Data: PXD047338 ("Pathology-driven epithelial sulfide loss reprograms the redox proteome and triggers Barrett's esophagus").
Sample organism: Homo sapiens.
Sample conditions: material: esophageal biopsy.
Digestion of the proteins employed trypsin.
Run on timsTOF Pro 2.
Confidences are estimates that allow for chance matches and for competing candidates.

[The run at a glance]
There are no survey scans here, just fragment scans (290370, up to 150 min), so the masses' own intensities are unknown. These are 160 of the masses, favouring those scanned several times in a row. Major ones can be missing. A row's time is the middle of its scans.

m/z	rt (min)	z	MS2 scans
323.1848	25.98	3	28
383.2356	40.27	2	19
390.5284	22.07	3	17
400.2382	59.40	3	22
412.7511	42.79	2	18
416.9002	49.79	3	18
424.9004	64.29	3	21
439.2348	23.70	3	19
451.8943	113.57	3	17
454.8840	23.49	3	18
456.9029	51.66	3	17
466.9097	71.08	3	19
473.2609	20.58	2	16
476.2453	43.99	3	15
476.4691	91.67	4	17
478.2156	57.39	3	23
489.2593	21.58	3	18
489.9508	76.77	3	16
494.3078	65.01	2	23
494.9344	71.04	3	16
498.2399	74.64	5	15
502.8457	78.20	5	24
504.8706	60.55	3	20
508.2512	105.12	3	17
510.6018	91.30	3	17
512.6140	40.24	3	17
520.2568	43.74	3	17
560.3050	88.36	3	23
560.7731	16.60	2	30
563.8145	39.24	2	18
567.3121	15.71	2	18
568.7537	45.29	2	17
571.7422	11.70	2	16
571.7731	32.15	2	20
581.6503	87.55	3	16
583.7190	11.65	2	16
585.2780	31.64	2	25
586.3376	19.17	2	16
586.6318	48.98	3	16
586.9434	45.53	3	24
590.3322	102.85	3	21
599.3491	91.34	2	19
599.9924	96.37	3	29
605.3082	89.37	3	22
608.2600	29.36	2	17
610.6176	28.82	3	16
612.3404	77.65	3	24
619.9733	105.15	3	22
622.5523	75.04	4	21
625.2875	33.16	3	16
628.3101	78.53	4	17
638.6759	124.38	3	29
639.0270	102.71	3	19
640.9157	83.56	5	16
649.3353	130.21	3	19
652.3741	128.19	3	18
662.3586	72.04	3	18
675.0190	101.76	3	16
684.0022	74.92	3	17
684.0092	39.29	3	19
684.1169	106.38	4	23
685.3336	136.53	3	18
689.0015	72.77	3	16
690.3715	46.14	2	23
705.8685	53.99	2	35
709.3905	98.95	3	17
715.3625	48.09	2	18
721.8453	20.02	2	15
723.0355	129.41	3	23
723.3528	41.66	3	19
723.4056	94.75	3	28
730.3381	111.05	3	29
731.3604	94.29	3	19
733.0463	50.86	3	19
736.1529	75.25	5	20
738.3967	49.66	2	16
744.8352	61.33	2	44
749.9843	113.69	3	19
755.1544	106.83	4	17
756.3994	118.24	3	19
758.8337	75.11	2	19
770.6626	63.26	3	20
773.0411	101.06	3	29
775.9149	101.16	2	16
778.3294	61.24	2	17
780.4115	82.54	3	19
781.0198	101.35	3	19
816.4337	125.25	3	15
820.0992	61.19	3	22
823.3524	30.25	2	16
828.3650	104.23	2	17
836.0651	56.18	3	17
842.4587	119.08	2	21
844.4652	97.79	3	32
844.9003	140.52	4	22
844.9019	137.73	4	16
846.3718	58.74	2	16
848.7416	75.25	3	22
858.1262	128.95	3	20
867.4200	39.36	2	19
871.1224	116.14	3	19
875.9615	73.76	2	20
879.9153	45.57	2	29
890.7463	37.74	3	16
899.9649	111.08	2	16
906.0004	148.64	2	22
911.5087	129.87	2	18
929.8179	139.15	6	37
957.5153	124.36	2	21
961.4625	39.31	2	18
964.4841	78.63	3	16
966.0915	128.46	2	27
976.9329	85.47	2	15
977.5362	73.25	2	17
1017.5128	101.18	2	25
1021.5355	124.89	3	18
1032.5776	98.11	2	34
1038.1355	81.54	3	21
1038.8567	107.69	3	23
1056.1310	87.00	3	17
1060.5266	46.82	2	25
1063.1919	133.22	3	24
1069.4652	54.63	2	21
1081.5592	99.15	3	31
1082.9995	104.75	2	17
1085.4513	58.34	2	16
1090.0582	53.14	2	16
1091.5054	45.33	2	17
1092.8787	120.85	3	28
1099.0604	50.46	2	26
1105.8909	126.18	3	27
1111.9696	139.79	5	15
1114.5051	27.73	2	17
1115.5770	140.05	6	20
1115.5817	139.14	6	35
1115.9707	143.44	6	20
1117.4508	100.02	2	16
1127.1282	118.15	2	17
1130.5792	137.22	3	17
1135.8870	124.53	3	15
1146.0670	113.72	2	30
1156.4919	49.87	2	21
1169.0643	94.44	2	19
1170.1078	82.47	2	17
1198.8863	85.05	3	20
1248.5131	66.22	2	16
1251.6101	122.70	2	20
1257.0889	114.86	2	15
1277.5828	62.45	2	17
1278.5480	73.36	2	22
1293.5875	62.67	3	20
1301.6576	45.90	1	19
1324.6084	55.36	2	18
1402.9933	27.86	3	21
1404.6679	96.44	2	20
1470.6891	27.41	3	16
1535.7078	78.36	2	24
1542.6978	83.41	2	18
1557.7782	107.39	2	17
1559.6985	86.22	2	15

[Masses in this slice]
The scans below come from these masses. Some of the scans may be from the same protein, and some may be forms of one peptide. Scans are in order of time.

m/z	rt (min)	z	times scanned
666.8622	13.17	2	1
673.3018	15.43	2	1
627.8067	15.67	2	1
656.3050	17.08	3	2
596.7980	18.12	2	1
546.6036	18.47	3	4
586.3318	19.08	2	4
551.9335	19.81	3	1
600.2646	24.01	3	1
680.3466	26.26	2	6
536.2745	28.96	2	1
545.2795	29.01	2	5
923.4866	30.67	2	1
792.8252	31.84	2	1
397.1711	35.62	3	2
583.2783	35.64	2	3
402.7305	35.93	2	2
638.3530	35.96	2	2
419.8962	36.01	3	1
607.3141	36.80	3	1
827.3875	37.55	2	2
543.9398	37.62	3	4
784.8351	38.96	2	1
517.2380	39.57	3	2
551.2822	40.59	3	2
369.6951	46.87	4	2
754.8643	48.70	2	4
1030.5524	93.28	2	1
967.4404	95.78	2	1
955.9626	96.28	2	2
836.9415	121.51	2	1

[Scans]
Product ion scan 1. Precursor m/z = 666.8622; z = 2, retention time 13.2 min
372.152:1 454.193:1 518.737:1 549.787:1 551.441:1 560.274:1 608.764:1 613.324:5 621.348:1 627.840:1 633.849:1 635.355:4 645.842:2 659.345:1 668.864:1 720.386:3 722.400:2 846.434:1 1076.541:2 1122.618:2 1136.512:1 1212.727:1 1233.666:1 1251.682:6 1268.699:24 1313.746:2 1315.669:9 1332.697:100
First choice: KQLQDEM(ox)LRR [low]
From: Prelamin-A/C (LMNA, P02545), if the peptide is right
Peaks accounted for:
b5	613.324
y5	720.386
y8	1076.541
prec	1332.697

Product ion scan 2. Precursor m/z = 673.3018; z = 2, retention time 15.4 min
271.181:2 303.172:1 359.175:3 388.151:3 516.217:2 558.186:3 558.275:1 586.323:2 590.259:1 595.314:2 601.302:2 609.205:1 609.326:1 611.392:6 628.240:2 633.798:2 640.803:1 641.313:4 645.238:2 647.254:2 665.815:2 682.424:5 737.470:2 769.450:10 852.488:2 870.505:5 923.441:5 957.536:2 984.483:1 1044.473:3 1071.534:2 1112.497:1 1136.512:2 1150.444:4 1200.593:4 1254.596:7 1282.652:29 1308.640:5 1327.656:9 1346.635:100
First choice: M(ox)KM(ox)GQEFVESK [fairly high]
From: Actin-binding protein WASF2 (WASF2, Q9Y6W5)
Peaks accounted for:
b3-CH4SO	359.175
y5	609.326
prec-CH4SO²⁺	641.313
y8	923.441
b9	1112.497

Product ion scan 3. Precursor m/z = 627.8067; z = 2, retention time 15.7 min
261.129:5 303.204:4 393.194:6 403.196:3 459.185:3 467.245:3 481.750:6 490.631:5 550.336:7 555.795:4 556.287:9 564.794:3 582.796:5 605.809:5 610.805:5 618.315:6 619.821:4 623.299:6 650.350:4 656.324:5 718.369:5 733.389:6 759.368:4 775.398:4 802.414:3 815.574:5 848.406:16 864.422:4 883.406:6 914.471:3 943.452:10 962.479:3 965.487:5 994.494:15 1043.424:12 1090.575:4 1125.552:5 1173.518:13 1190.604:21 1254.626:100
First choice: M(ox)LQDTKDIM(ox)K [low]
From: Actin-binding protein WASF2 (WASF2, Q9Y6W5), if the peptide is right
Peaks accounted for:
b2	261.129
y5	650.350
y6-H2O	733.389
y7-H2O	848.406
b8-H2O	943.452
y8	994.494

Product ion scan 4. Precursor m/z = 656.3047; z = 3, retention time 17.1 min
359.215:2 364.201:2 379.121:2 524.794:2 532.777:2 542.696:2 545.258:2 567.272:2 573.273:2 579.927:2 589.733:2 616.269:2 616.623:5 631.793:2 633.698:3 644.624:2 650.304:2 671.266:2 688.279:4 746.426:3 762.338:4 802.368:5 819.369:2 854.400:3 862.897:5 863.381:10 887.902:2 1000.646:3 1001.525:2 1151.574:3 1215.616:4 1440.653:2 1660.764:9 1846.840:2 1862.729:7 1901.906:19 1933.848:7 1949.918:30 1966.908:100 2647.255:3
First choice: NKSNEDQSM(ox)GNW(ox)QIKR [very low]
From: Prelamin-A/C (LMNA, P02545), if the peptide is right
Peaks accounted for:
y8²⁺	532.777
y9-H2O²⁺	567.272
b5	573.273
y10-NH3²⁺	631.793
prec-H2O³⁺	650.304
b6-NH3	671.266
b6	688.279
y5	746.426
y12²⁺	762.338
y13²⁺	819.369
y14²⁺	862.897
b15-H2O²⁺	887.902
y9	1151.574
y14-CH4SO	1660.764
prec	1966.908

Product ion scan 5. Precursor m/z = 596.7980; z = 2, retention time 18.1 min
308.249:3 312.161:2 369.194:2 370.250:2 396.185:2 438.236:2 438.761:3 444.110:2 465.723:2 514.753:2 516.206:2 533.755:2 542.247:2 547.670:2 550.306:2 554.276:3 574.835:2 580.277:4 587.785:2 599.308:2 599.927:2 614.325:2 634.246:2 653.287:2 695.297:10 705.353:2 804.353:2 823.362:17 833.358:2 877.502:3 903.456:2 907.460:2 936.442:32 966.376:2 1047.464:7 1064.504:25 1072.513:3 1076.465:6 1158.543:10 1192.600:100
First choice: KQLQDEM(diox)LR [fairly high]
From: Prelamin-A/C (LMNA, P02545)
Peaks accounted for:
b3	370.250
y4	580.277
y5	695.297
y6	823.362
y7	936.442
y8-NH3	1047.464
y8	1064.504
prec	1192.600

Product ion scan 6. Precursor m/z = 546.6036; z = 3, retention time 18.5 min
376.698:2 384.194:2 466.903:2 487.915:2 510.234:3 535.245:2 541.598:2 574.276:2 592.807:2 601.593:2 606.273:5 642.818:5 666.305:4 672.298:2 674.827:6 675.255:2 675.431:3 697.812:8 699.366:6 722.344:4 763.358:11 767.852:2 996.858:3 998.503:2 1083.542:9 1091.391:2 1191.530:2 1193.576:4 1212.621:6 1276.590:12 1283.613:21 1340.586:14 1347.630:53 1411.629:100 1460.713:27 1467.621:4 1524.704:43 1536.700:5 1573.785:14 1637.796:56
First choice: LLAEKEREM(ox)AEM(ox)R [fairly high]
From: Prelamin-A/C (LMNA, P02545)
Peaks accounted for:
y9-CH4SO²⁺	574.276
y9²⁺	606.273
y11-NH3²⁺	697.812
y10-CH4SO	1276.590
y10	1340.586
y11-CH4SO	1347.630
y11	1411.629
y12-CH4SO	1460.713
y12	1524.704
prec	1637.796

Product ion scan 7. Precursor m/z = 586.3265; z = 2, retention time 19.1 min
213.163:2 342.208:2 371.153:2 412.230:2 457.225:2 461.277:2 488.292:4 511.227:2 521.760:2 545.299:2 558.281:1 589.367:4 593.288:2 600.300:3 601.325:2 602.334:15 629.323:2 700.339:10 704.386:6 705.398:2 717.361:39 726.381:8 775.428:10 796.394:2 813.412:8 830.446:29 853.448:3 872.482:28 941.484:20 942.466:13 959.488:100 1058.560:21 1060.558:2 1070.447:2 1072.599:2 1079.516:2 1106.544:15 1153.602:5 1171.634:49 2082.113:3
First choice: LVEIDNGKQR [high]
From: Prelamin-A/C (LMNA, P02545)
Peaks accounted for:
b2	213.163
int. VEID	457.225
y4	488.292
y5	602.334
y6-NH3	700.339
y6	717.361
y7-NH3	813.412
y7	830.446
y8-H2O	941.484
y8-NH3	942.466
y8	959.488
y9	1058.560
prec	1171.634
Likely co-fragmented peptide: VLSPADKTNVK/2 at m/z 586.33, with y5 589.367, y7 775.428, y8 872.482, y10 1072.599

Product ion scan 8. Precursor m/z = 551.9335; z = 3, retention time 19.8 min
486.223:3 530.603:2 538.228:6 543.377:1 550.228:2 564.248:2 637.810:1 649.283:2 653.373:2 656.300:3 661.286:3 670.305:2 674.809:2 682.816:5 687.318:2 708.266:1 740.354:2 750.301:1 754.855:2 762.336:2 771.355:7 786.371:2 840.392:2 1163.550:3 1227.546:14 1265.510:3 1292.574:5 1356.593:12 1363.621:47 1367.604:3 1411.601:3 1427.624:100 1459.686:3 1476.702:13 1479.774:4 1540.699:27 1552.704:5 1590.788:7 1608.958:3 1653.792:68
Compared with scan 6, the neutral mass is about 15.99 Da heavier. Shifted by that mass: that scan's y10 to 1356.593, y11 to 1427.624, y12 to 1540.699.
First choice: LLAEKEREM(ox)AEM(diox)R [fairly high]
From: Prelamin-A/C (LMNA, P02545)
Peaks accounted for:
prec-CH4SO³⁺	530.603
y4	538.228
y8²⁺	550.228
y9-CH4SO	1163.550
y9	1227.546
y10	1356.593
y11-CH4SO	1363.621
y11	1427.624
y12-CH4SO	1476.702
y12	1540.699
prec	1653.792

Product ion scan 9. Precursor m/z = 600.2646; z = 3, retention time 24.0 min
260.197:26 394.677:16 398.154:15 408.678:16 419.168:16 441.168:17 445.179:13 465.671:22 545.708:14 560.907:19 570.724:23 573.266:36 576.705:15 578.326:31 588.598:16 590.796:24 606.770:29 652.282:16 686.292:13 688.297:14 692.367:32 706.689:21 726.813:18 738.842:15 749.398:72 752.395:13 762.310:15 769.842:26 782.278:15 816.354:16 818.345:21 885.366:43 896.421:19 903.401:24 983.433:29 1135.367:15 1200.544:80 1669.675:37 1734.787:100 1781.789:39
First choice: NKSNEDQSM(ox)GNW(kyn)QIK [fairly high]
From: Prelamin-A/C (LMNA, P02545)
Peaks accounted for:
y2	260.197
b7²⁺	408.678
b10-NH3²⁺	545.708
b5	573.266
y4	578.326
b6	688.297
y5	692.367
y12-NH3²⁺	726.813
y6	749.398
y13-H2O²⁺	769.842
b7	816.354
b14-NH3²⁺	818.345
b8-H2O	885.366
y7	896.421

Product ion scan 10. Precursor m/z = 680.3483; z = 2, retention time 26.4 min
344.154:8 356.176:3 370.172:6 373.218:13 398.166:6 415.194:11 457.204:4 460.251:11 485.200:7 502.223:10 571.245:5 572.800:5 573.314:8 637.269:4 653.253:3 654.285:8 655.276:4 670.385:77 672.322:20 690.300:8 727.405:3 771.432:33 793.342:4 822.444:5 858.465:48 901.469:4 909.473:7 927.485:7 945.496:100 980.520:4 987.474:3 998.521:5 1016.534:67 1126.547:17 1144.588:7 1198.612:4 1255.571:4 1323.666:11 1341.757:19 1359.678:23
First choice: SGAQASSTPLSPTR [high]
From: Prelamin-A/C (LMNA, P02545)
Peaks accounted for:
b4	344.154
y3	373.218
b5-NH3	398.166
b5	415.194
y4	460.251
b6-NH3	485.200
b6	502.223
b7-H2O	571.245
y11²⁺	572.800
y6	670.385
b8	690.300
y7	771.432
y8	858.465
y9-H2O	927.485
y9	945.496
b11	987.474
y10-H2O	998.521
y10	1016.534
y11	1144.588
y12-NH3	1198.612
prec	1359.678

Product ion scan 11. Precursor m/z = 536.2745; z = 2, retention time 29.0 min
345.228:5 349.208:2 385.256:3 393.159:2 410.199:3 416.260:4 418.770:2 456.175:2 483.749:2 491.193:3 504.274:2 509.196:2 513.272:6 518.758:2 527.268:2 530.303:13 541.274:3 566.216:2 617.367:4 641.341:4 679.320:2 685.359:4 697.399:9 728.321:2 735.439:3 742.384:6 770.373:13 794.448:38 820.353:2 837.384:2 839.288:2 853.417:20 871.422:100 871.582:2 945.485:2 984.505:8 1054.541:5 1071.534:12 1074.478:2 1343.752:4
First choice: SLETE(-h2o)NAGLR [low]; alternatively SLET(-h2o)ENAGLR [low]
From: Prelamin-A/C (LMNA, P02545)
Peaks accounted for (top candidate):
y3	345.228
y4	416.260
y9-H2O²⁺	483.749
y5-NH3	513.272
prec-H2O²⁺	527.268
y5	530.303
y6	641.341
y7	742.384
y8-H2O	853.417
y8	871.422
y9	984.505
prec	1071.534

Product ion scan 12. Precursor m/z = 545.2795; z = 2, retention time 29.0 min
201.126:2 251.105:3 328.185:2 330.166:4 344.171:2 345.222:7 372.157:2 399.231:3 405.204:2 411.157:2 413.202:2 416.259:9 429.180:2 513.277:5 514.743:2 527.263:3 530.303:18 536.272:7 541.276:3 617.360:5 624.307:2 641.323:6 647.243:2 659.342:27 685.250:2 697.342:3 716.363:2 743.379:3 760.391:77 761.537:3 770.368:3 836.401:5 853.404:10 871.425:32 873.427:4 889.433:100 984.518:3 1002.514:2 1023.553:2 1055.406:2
First choice: SLETENAGLR [high]
From: Prelamin-A/C (LMNA, P02545)
Peaks accounted for:
b2	201.126
b3	330.166
y3	345.222
y4-NH3	399.231
b4-H2O	413.202
y4	416.259
y5-NH3	513.277
y5	530.303
prec-H2O²⁺	536.272
y6	659.342
y7	760.391
y8-H2O	871.425
y8	889.433
y9-H2O	984.518
y9	1002.514

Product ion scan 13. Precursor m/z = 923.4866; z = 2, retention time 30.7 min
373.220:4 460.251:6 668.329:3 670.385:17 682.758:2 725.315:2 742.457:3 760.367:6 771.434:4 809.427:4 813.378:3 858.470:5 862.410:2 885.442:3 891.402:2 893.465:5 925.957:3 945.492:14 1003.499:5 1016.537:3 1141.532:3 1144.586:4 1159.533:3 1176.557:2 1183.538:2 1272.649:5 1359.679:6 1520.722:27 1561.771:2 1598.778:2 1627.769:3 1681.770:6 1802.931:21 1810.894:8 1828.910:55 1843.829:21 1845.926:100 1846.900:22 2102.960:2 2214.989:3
First choice: RATRSGAQASSTPLSPTR via the M+2 peak [high]
From: Prelamin-A/C (LMNA, P02545)
Peaks accounted for:
y3	373.220
y4	460.251
y6	670.385
y7	771.434
y8	858.470
y9	945.492
y10	1016.537
y11	1144.586
y13	1272.649
y14	1359.679

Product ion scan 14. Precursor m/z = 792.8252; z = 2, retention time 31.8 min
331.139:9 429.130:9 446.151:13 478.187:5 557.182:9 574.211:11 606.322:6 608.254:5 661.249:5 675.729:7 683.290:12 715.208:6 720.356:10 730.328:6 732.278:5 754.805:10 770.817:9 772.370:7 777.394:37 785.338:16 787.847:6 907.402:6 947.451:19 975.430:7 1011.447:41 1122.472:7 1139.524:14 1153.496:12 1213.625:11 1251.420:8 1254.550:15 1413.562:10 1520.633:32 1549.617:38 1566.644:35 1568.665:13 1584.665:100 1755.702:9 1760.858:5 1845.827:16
First choice: SNEDQSM(ox)GNW(diox)QIK [fairly high]
From: Prelamin-A/C (LMNA, P02545)
Peaks accounted for:
b4-NH3	429.130
b4	446.151
b5-NH3	557.182
b5	574.211
y4	606.322
b6	661.249
y11-H2O²⁺	683.290
y5	720.356
y6	777.394
y7-NH3	907.402
y8	1011.447
y9-NH3	1122.472
y9	1139.524
y10	1254.550
prec	1584.665

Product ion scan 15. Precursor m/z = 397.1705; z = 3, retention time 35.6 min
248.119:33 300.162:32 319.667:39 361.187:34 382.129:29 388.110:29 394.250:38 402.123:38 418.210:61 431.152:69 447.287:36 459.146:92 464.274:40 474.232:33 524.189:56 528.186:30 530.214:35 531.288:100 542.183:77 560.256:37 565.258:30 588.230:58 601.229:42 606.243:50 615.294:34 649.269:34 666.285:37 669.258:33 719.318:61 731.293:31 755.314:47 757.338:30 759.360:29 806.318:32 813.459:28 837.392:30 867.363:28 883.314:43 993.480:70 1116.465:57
First choice: AAYEAELGDAR plus an aluminium ion in place of three protons (+23.958 Da), site not determined [low]
From: Prelamin-A/C (LMNA, P02545), if the peptide is right
Peaks accounted for:
y3	361.187
y4	418.210
y5	531.288
y6-H2O	666.285
y7	755.314

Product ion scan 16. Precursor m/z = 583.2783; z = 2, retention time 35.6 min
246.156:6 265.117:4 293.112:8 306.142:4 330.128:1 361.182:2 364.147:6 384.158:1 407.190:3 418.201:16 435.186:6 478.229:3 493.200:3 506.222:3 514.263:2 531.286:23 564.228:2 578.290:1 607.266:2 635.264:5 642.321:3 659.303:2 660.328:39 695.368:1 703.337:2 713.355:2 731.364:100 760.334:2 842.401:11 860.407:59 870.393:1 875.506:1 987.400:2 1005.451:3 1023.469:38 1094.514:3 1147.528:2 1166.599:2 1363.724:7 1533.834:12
First choice: AAYEAELGDAR [high]
From: Prelamin-A/C (LMNA, P02545)
Peaks accounted for:
y2	246.156
int. YE-CO	265.117
int. YE	293.112
b3	306.142
int. EAE	330.128
y3	361.182
int. AYE	364.147
a4	407.190
y4	418.201
b4	435.186
a5	478.229
b5	506.222
y5-NH3	514.263
y5	531.286
a6	607.266
b6	635.264
y6-H2O	642.321
y6	660.328
y7-H2O	713.355
y7	731.364
y8-H2O	842.401
y8	860.407
y9-H2O	1005.451
y9	1023.469
y10	1094.514

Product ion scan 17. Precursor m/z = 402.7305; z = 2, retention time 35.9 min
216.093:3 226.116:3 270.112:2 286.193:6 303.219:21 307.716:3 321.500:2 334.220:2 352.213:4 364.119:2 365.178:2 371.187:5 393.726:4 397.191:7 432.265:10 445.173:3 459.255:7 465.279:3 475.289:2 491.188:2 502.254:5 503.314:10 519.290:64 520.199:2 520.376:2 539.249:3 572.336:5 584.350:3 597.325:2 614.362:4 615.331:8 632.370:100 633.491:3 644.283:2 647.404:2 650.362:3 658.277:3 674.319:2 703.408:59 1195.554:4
First choice: TALSEKR [high]
From: Prelamin-A/C (LMNA, P02545)
Peaks accounted for:
y2-NH3	286.193
y2	303.219
y6²⁺	352.213
prec-H2O²⁺	393.726
y3	432.265
b5	502.254
y4	519.290
y5-H2O	614.362
y5	632.370
y6	703.408

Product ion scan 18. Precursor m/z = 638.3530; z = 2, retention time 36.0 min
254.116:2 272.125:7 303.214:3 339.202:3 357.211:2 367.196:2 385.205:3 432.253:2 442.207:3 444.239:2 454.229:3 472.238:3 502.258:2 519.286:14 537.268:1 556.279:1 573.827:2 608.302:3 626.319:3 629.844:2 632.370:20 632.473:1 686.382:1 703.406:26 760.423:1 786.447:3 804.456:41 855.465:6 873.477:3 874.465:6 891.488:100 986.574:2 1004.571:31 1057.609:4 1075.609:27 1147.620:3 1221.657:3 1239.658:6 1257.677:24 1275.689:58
Relative to scan 17, the neutral mass is about 471.24 Da heavier. The peaks in common include scan 17's y2, y4, y5 and y6.
First choice: EAALSTALSEKR [high]
From: Prelamin-A/C (LMNA, P02545)
Peaks accounted for:
b3-H2O	254.116
b3	272.125
y2	303.214
a4	357.211
b4-H2O	367.196
b4	385.205
y3	432.253
b5-H2O	454.229
b5	472.238
y4-NH3	502.258
y4	519.286
y11²⁺	573.827
b7-H2O	626.319
y5	632.370
y6-NH3	686.382
y6	703.406
y7-H2O	786.447
y7	804.456
y8-H2O	873.477
y8-NH3	874.465
y8	891.488
y9-H2O	986.574
y9	1004.571
y10-H2O	1057.609
y10	1075.609
prec	1275.689

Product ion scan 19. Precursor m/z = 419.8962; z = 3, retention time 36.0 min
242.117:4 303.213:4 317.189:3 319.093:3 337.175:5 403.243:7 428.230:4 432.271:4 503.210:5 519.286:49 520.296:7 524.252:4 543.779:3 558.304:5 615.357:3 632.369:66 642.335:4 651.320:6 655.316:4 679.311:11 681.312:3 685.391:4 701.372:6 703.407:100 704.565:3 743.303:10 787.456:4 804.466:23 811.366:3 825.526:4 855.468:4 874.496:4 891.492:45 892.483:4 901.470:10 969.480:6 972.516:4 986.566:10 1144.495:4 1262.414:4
Compared with scan 18, this peptide measures about 18.02 Da lighter. Recurring here: that scan's y2, y4, y5, y6 and y8.
First choice: E(-h2o)AALSTALSEKR [low]; alternatively EAALS(-h2o)TALSEKR [very low]
From: Prelamin-A/C (LMNA, P02545), if the peptide is right
Peaks accounted for (top candidate):
y2	303.213
y4	519.286
y5	632.369
y6-H2O	685.391
y6	703.407
y8	891.492
y9-H2O	986.566

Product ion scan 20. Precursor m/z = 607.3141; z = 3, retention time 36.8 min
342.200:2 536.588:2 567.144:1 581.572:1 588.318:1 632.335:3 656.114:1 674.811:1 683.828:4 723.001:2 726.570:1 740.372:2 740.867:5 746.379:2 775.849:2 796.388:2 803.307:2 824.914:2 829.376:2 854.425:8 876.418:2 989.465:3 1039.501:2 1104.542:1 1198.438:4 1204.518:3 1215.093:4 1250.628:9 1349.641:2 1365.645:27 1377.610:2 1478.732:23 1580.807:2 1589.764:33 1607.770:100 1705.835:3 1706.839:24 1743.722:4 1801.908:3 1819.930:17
Against scan 7, this peptide measures about 648.28 Da heavier. Moved by the same mass: scan 7's y5 to 1250.628 (y10 here), y6 to 1365.645 (y11 here), y7 to 1478.732 (y12 here), y8 to 1607.770 (y13 here), y9 to 1706.839 (y14 here).
First choice: LVEIDNGKQREFESR [fairly high]
From: Prelamin-A/C (LMNA, P02545)
Peaks accounted for:
b3	342.200
y11-NH3²⁺	674.811
y10	1250.628
y11	1365.645
y12	1478.732
y13-H2O	1589.764
y13	1607.770
y14	1706.839
prec	1819.930

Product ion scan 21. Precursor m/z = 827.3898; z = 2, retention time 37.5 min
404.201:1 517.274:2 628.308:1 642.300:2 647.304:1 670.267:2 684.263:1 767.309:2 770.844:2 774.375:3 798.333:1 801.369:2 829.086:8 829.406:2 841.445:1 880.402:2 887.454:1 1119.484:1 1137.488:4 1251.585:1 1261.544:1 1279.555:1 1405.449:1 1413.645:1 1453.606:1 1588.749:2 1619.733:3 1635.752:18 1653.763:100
First choice: LQEKEDLQELNDR with an aluminium ion in place of three protons (+23.958 Da); the site is not settled [low]
From: Prelamin-A/C (LMNA, P02545), if the peptide is right
Peaks accounted for:
y4	517.274
y5-H2O	628.308
b6	767.309
y12²⁺	770.844
y6	774.375
b7	880.402
y7	887.454
b9-H2O	1119.484
b9	1137.488
prec	1653.763

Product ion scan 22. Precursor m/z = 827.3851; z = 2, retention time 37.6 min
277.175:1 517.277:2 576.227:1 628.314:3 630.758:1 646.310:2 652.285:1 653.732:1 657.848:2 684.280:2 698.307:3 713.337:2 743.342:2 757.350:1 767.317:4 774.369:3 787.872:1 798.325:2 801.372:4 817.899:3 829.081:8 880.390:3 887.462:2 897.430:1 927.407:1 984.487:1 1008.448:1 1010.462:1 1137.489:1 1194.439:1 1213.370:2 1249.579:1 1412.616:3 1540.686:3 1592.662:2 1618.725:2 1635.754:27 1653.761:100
First choice: LQEKEDLQELNDR with an aluminium ion in place of three protons (+23.958 Da) (unlocalised) [fairly high]
From: Prelamin-A/C (LMNA, P02545)
Peaks accounted for:
y4	517.277
y5-H2O	628.314
y5	646.310
b5	652.285
y11-NH3²⁺	698.307
y6-NH3	757.350
b6	767.317
y6	774.369
b7	880.390
y7	887.462
y8-H2O	984.487
b8	1008.448
b9	1137.489
y11	1412.616
y12	1540.686
prec	1653.761

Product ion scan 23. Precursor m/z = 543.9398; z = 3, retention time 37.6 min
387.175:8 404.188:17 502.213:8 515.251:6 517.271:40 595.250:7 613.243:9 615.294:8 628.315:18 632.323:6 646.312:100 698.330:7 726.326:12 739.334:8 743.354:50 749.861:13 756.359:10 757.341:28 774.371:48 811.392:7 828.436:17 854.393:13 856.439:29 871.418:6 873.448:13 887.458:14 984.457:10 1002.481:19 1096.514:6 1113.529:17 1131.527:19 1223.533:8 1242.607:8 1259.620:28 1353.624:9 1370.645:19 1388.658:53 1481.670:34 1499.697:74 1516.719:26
Against scan 22, this peptide measures about 23.96 Da lighter. Shared peaks include that scan's y4, y5, y6 and y7. Moved by the same mass: scan 22's b6 to 743.354, b7 to 856.439, b9 to 1113.529, y11 to 1388.658, y12 to 1516.719.
First choice: LQEKEDLQELNDR [high]
From: Prelamin-A/C (LMNA, P02545)
Peaks accounted for:
y3	404.188
int. EKED	502.213
y4	517.271
y5	646.312
b6-NH3	726.326
b6	743.354
y12-H2O²⁺	749.861
y6-H2O	756.359
y6-NH3	757.341
y6	774.371
b7	856.439
y7	887.458
y8	1002.481
b9-NH3	1096.514
b9	1113.529
y9	1131.527
y10	1259.620
y11-H2O	1370.645
y11	1388.658
y12-NH3	1499.697
y12	1516.719

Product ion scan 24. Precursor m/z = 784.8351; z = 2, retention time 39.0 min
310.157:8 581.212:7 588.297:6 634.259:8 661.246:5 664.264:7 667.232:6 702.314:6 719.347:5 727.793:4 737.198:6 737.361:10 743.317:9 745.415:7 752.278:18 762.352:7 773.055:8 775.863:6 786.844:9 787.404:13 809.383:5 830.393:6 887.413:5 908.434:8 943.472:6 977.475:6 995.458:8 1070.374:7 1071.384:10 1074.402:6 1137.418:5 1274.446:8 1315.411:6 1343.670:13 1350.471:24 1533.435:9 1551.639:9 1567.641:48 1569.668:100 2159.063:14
First choice: SNEDQSM(diox)GNWQIK [very low]; alternatively SNEDQSMGNW(diox)QIK [very low]
From: Prelamin-A/C (LMNA, P02545), if the peptide is right
Peaks accounted for (top candidate):
b6	661.246
y7	908.434
y8	995.458

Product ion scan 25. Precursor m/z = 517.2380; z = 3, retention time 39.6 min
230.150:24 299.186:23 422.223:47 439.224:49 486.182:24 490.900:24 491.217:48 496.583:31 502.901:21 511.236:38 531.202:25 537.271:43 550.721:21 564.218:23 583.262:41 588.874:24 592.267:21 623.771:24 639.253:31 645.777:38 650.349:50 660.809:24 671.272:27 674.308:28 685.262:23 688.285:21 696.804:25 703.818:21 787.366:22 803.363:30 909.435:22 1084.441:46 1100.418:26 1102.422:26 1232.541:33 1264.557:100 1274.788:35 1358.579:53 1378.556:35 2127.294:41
First choice: LQTM(ox)KEELDFQK with an aluminium ion in place of three protons (+23.958 Da); the site is not settled [low]
From: Prelamin-A/C (LMNA, P02545), if the peptide is right
Peaks accounted for:
prec-H2O³⁺	511.236
y4	537.271
y10-H2O²⁺	645.777
y5	650.349
y6	803.363

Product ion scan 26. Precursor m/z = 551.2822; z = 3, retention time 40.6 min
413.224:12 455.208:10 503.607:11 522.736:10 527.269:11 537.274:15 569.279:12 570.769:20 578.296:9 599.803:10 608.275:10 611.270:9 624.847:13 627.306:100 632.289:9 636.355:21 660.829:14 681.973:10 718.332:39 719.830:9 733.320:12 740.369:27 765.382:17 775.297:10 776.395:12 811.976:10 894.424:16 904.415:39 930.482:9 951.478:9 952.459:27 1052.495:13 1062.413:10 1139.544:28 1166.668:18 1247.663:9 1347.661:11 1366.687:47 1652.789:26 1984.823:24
First choice: TALINSTGEEVAM(diox)RK [fairly high]
From: Prelamin-A/C (LMNA, P02545)
Peaks accounted for:
y4	537.274
y5	636.355
y13²⁺	740.369
y6	765.382
y7	894.424
y9	1052.495
y10	1139.544

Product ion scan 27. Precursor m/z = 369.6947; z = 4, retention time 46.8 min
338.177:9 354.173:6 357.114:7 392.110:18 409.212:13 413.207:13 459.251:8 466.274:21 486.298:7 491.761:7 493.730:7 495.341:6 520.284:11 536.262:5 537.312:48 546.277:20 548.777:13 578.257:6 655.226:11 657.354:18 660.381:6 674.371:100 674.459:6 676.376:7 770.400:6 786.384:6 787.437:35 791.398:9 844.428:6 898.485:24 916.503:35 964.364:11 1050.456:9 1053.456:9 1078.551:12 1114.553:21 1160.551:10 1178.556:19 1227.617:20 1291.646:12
First choice: LALDM(ox)EIHAYRK [high]
From: Prelamin-A/C (LMNA, P02545)
Peaks accounted for:
int. DM(ox)E	392.110
y3	466.274
y4-NH3	520.284
y4	537.312
y5-NH3	657.354
y5	674.371
y7-H2O	898.485
y7	916.503
y9-CH4SO	1114.553
y9-H2O	1160.551
y9	1178.556
y10	1291.646

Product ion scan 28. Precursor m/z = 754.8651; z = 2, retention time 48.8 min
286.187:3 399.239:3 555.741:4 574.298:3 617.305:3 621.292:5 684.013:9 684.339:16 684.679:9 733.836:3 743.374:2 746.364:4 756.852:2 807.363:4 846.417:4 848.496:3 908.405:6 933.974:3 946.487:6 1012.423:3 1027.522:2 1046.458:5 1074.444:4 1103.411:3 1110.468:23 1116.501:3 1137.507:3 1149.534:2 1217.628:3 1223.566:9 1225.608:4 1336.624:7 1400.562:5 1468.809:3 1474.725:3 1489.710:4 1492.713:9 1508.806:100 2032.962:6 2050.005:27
First choice: TALIN(deam)STGEEVAM(ox)R [fairly high]
From: Prelamin-A/C (LMNA, P02545)
Peaks accounted for:
y10²⁺	555.741
y5	621.292
prec-NH3²⁺	746.364
y7	807.363
y8	908.405
y10	1110.468
y11	1223.566
y12	1336.624

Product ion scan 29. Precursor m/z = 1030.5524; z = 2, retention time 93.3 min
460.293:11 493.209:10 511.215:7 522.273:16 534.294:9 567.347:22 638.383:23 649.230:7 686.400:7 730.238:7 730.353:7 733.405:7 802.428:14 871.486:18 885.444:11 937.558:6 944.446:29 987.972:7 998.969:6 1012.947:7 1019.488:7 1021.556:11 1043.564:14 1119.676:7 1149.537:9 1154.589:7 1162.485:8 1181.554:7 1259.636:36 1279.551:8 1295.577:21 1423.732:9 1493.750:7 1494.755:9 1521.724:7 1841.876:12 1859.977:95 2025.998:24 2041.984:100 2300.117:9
First choice: VTPAVVAYSENEEIVGLAAK [fairly high]
From: Heat shock 70 kDa protein 14 (HSPA14, Q0VDF9)
Peaks accounted for:
b6	567.347
b7	638.383
prec-H2O²⁺	1021.556
y10	1043.564
y11-H2O	1154.589
y12	1259.636
y14	1493.750
y14 13C	1494.755
y18	1859.977

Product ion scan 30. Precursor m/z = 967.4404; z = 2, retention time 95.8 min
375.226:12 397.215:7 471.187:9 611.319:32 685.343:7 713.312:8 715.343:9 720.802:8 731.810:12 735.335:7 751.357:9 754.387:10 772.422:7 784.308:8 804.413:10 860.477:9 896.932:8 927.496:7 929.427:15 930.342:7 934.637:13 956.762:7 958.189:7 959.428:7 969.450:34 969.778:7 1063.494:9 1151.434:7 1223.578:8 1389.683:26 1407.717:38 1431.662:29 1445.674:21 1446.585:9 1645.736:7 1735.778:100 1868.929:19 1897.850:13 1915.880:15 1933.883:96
First choice: not identified

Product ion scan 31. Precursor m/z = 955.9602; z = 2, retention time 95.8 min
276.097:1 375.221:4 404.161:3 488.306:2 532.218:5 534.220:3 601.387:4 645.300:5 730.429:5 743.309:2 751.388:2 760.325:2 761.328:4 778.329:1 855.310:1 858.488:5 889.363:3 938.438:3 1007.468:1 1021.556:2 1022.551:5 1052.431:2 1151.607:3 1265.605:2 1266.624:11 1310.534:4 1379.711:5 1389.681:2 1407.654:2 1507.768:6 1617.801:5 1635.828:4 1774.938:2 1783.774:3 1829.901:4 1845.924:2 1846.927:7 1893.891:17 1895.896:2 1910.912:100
First choice: M(ox)QQQLDEYQELLDIK via the M+1 peak [medium]; alternatively M(ox)QQQLDEYQ(deam)ELLDIK [very low]
From: Prelamin-A/C (LMNA, P02545)
Peaks accounted for (top candidate):
b2	276.097
y3	375.221
b3	404.161
y4	488.306
b4	532.218
y5	601.387
b5	645.300
y6	730.429
b6-NH3	743.309
b6	760.325
b6 13C	761.328
y7	858.488
b7	889.363
y8	1021.556
y8 13C	1022.551
b8	1052.431
y10	1265.605
y13-NH3	1617.801

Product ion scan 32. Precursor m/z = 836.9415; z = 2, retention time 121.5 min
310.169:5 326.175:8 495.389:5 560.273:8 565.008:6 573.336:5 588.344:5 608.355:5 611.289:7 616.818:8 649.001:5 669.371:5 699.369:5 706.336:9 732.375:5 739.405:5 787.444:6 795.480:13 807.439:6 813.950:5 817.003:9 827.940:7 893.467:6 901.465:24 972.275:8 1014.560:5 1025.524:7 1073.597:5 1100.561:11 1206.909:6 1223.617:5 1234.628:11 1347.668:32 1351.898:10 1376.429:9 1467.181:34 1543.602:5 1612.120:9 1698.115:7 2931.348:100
First choice: VLIDW(diox)INDVLVGER [low]
From: Alpha-parvin (PARVA, Q9NVD7), if the peptide is right
Peaks accounted for:
int. LIDW(diox)	560.273
y5	573.336
y10²⁺	616.818
y7	787.444
prec-H2O²⁺	827.940
y8	901.465
y9	1014.560
b9	1100.561
y11	1347.668

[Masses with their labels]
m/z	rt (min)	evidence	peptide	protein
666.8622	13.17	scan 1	KQLQDEM(ox)LRR (uncertain)	LMNA, if the peptide is right
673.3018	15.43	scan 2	M(ox)KM(ox)GQEFVESK	WASF2
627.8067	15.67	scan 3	M(ox)LQDTKDIM(ox)K (uncertain)	WASF2, if the peptide is right
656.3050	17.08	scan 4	NKSNEDQSM(ox)GNW(ox)QIKR (only a guess)	LMNA, if the peptide is right
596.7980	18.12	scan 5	KQLQDEM(diox)LR	LMNA
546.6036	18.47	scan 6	LLAEKEREM(ox)AEM(ox)R	LMNA
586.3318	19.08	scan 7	LVEIDNGKQR	LMNA
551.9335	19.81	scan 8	LLAEKEREM(ox)AEM(diox)R	LMNA
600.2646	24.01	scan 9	NKSNEDQSM(ox)GNW(kyn)QIK	LMNA
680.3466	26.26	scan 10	SGAQASSTPLSPTR	LMNA
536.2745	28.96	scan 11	SLETE(-h2o)NAGLR (site uncertain)	LMNA
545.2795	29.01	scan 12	SLETENAGLR	LMNA
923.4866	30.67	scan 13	RATRSGAQASSTPLSPTR via the M+2 peak	LMNA
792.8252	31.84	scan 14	SNEDQSM(ox)GNW(diox)QIK	LMNA
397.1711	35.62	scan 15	AAYEAELGDAR plus an aluminium ion in place of three protons (+23.958 Da), site not determined (only a guess)	LMNA, if the peptide is right
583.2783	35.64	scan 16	AAYEAELGDAR	LMNA
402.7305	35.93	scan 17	TALSEKR	LMNA
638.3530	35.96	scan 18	EAALSTALSEKR	LMNA
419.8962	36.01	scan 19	E(-h2o)AALSTALSEKR (uncertain)	LMNA, if the peptide is right
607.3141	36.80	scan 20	LVEIDNGKQREFESR	LMNA
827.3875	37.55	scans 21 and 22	LQEKEDLQELNDR plus an aluminium ion in place of three protons (+23.958 Da), site not determined	LMNA
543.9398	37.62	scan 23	LQEKEDLQELNDR	LMNA
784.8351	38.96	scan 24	SNEDQSM(diox)GNWQIK (only a guess)	LMNA, if the peptide is right
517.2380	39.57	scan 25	LQTM(ox)KEELDFQK and an aluminium ion in place of three protons (+23.958 Da), position not fixed by the fragments (only a guess)	LMNA, if the peptide is right
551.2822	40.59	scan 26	TALINSTGEEVAM(diox)RK	LMNA
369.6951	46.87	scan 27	LALDM(ox)EIHAYRK	LMNA
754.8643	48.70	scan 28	TALIN(deam)STGEEVAM(ox)R	LMNA
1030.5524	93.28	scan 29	VTPAVVAYSENEEIVGLAAK	HSPA14
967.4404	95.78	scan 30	unlabelled	-
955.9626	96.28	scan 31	M(ox)QQQLDEYQELLDIK via the M+1 peak (uncertain)	LMNA
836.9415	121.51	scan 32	VLIDW(diox)INDVLVGER (only a guess)	PARVA, if the peptide is right

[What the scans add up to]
- Scans 5, 6, 7, 8, 9, 10, 11, 12, 13, 14, 16, 17, 18, 20, 22, 23, 26, 27, 28 and 31: 17 peptides of Prelamin-A/C (LMNA, P02545). These scans cover residues 8-25, 29-41, 51-60, 79-89, 145-156, 181-189, 226-240, 337-349, 352-378, 456-470 and 528-542 of its 664 residues. Scans 1, 4, 15, 19, 21, 24 and 25 may belong here too.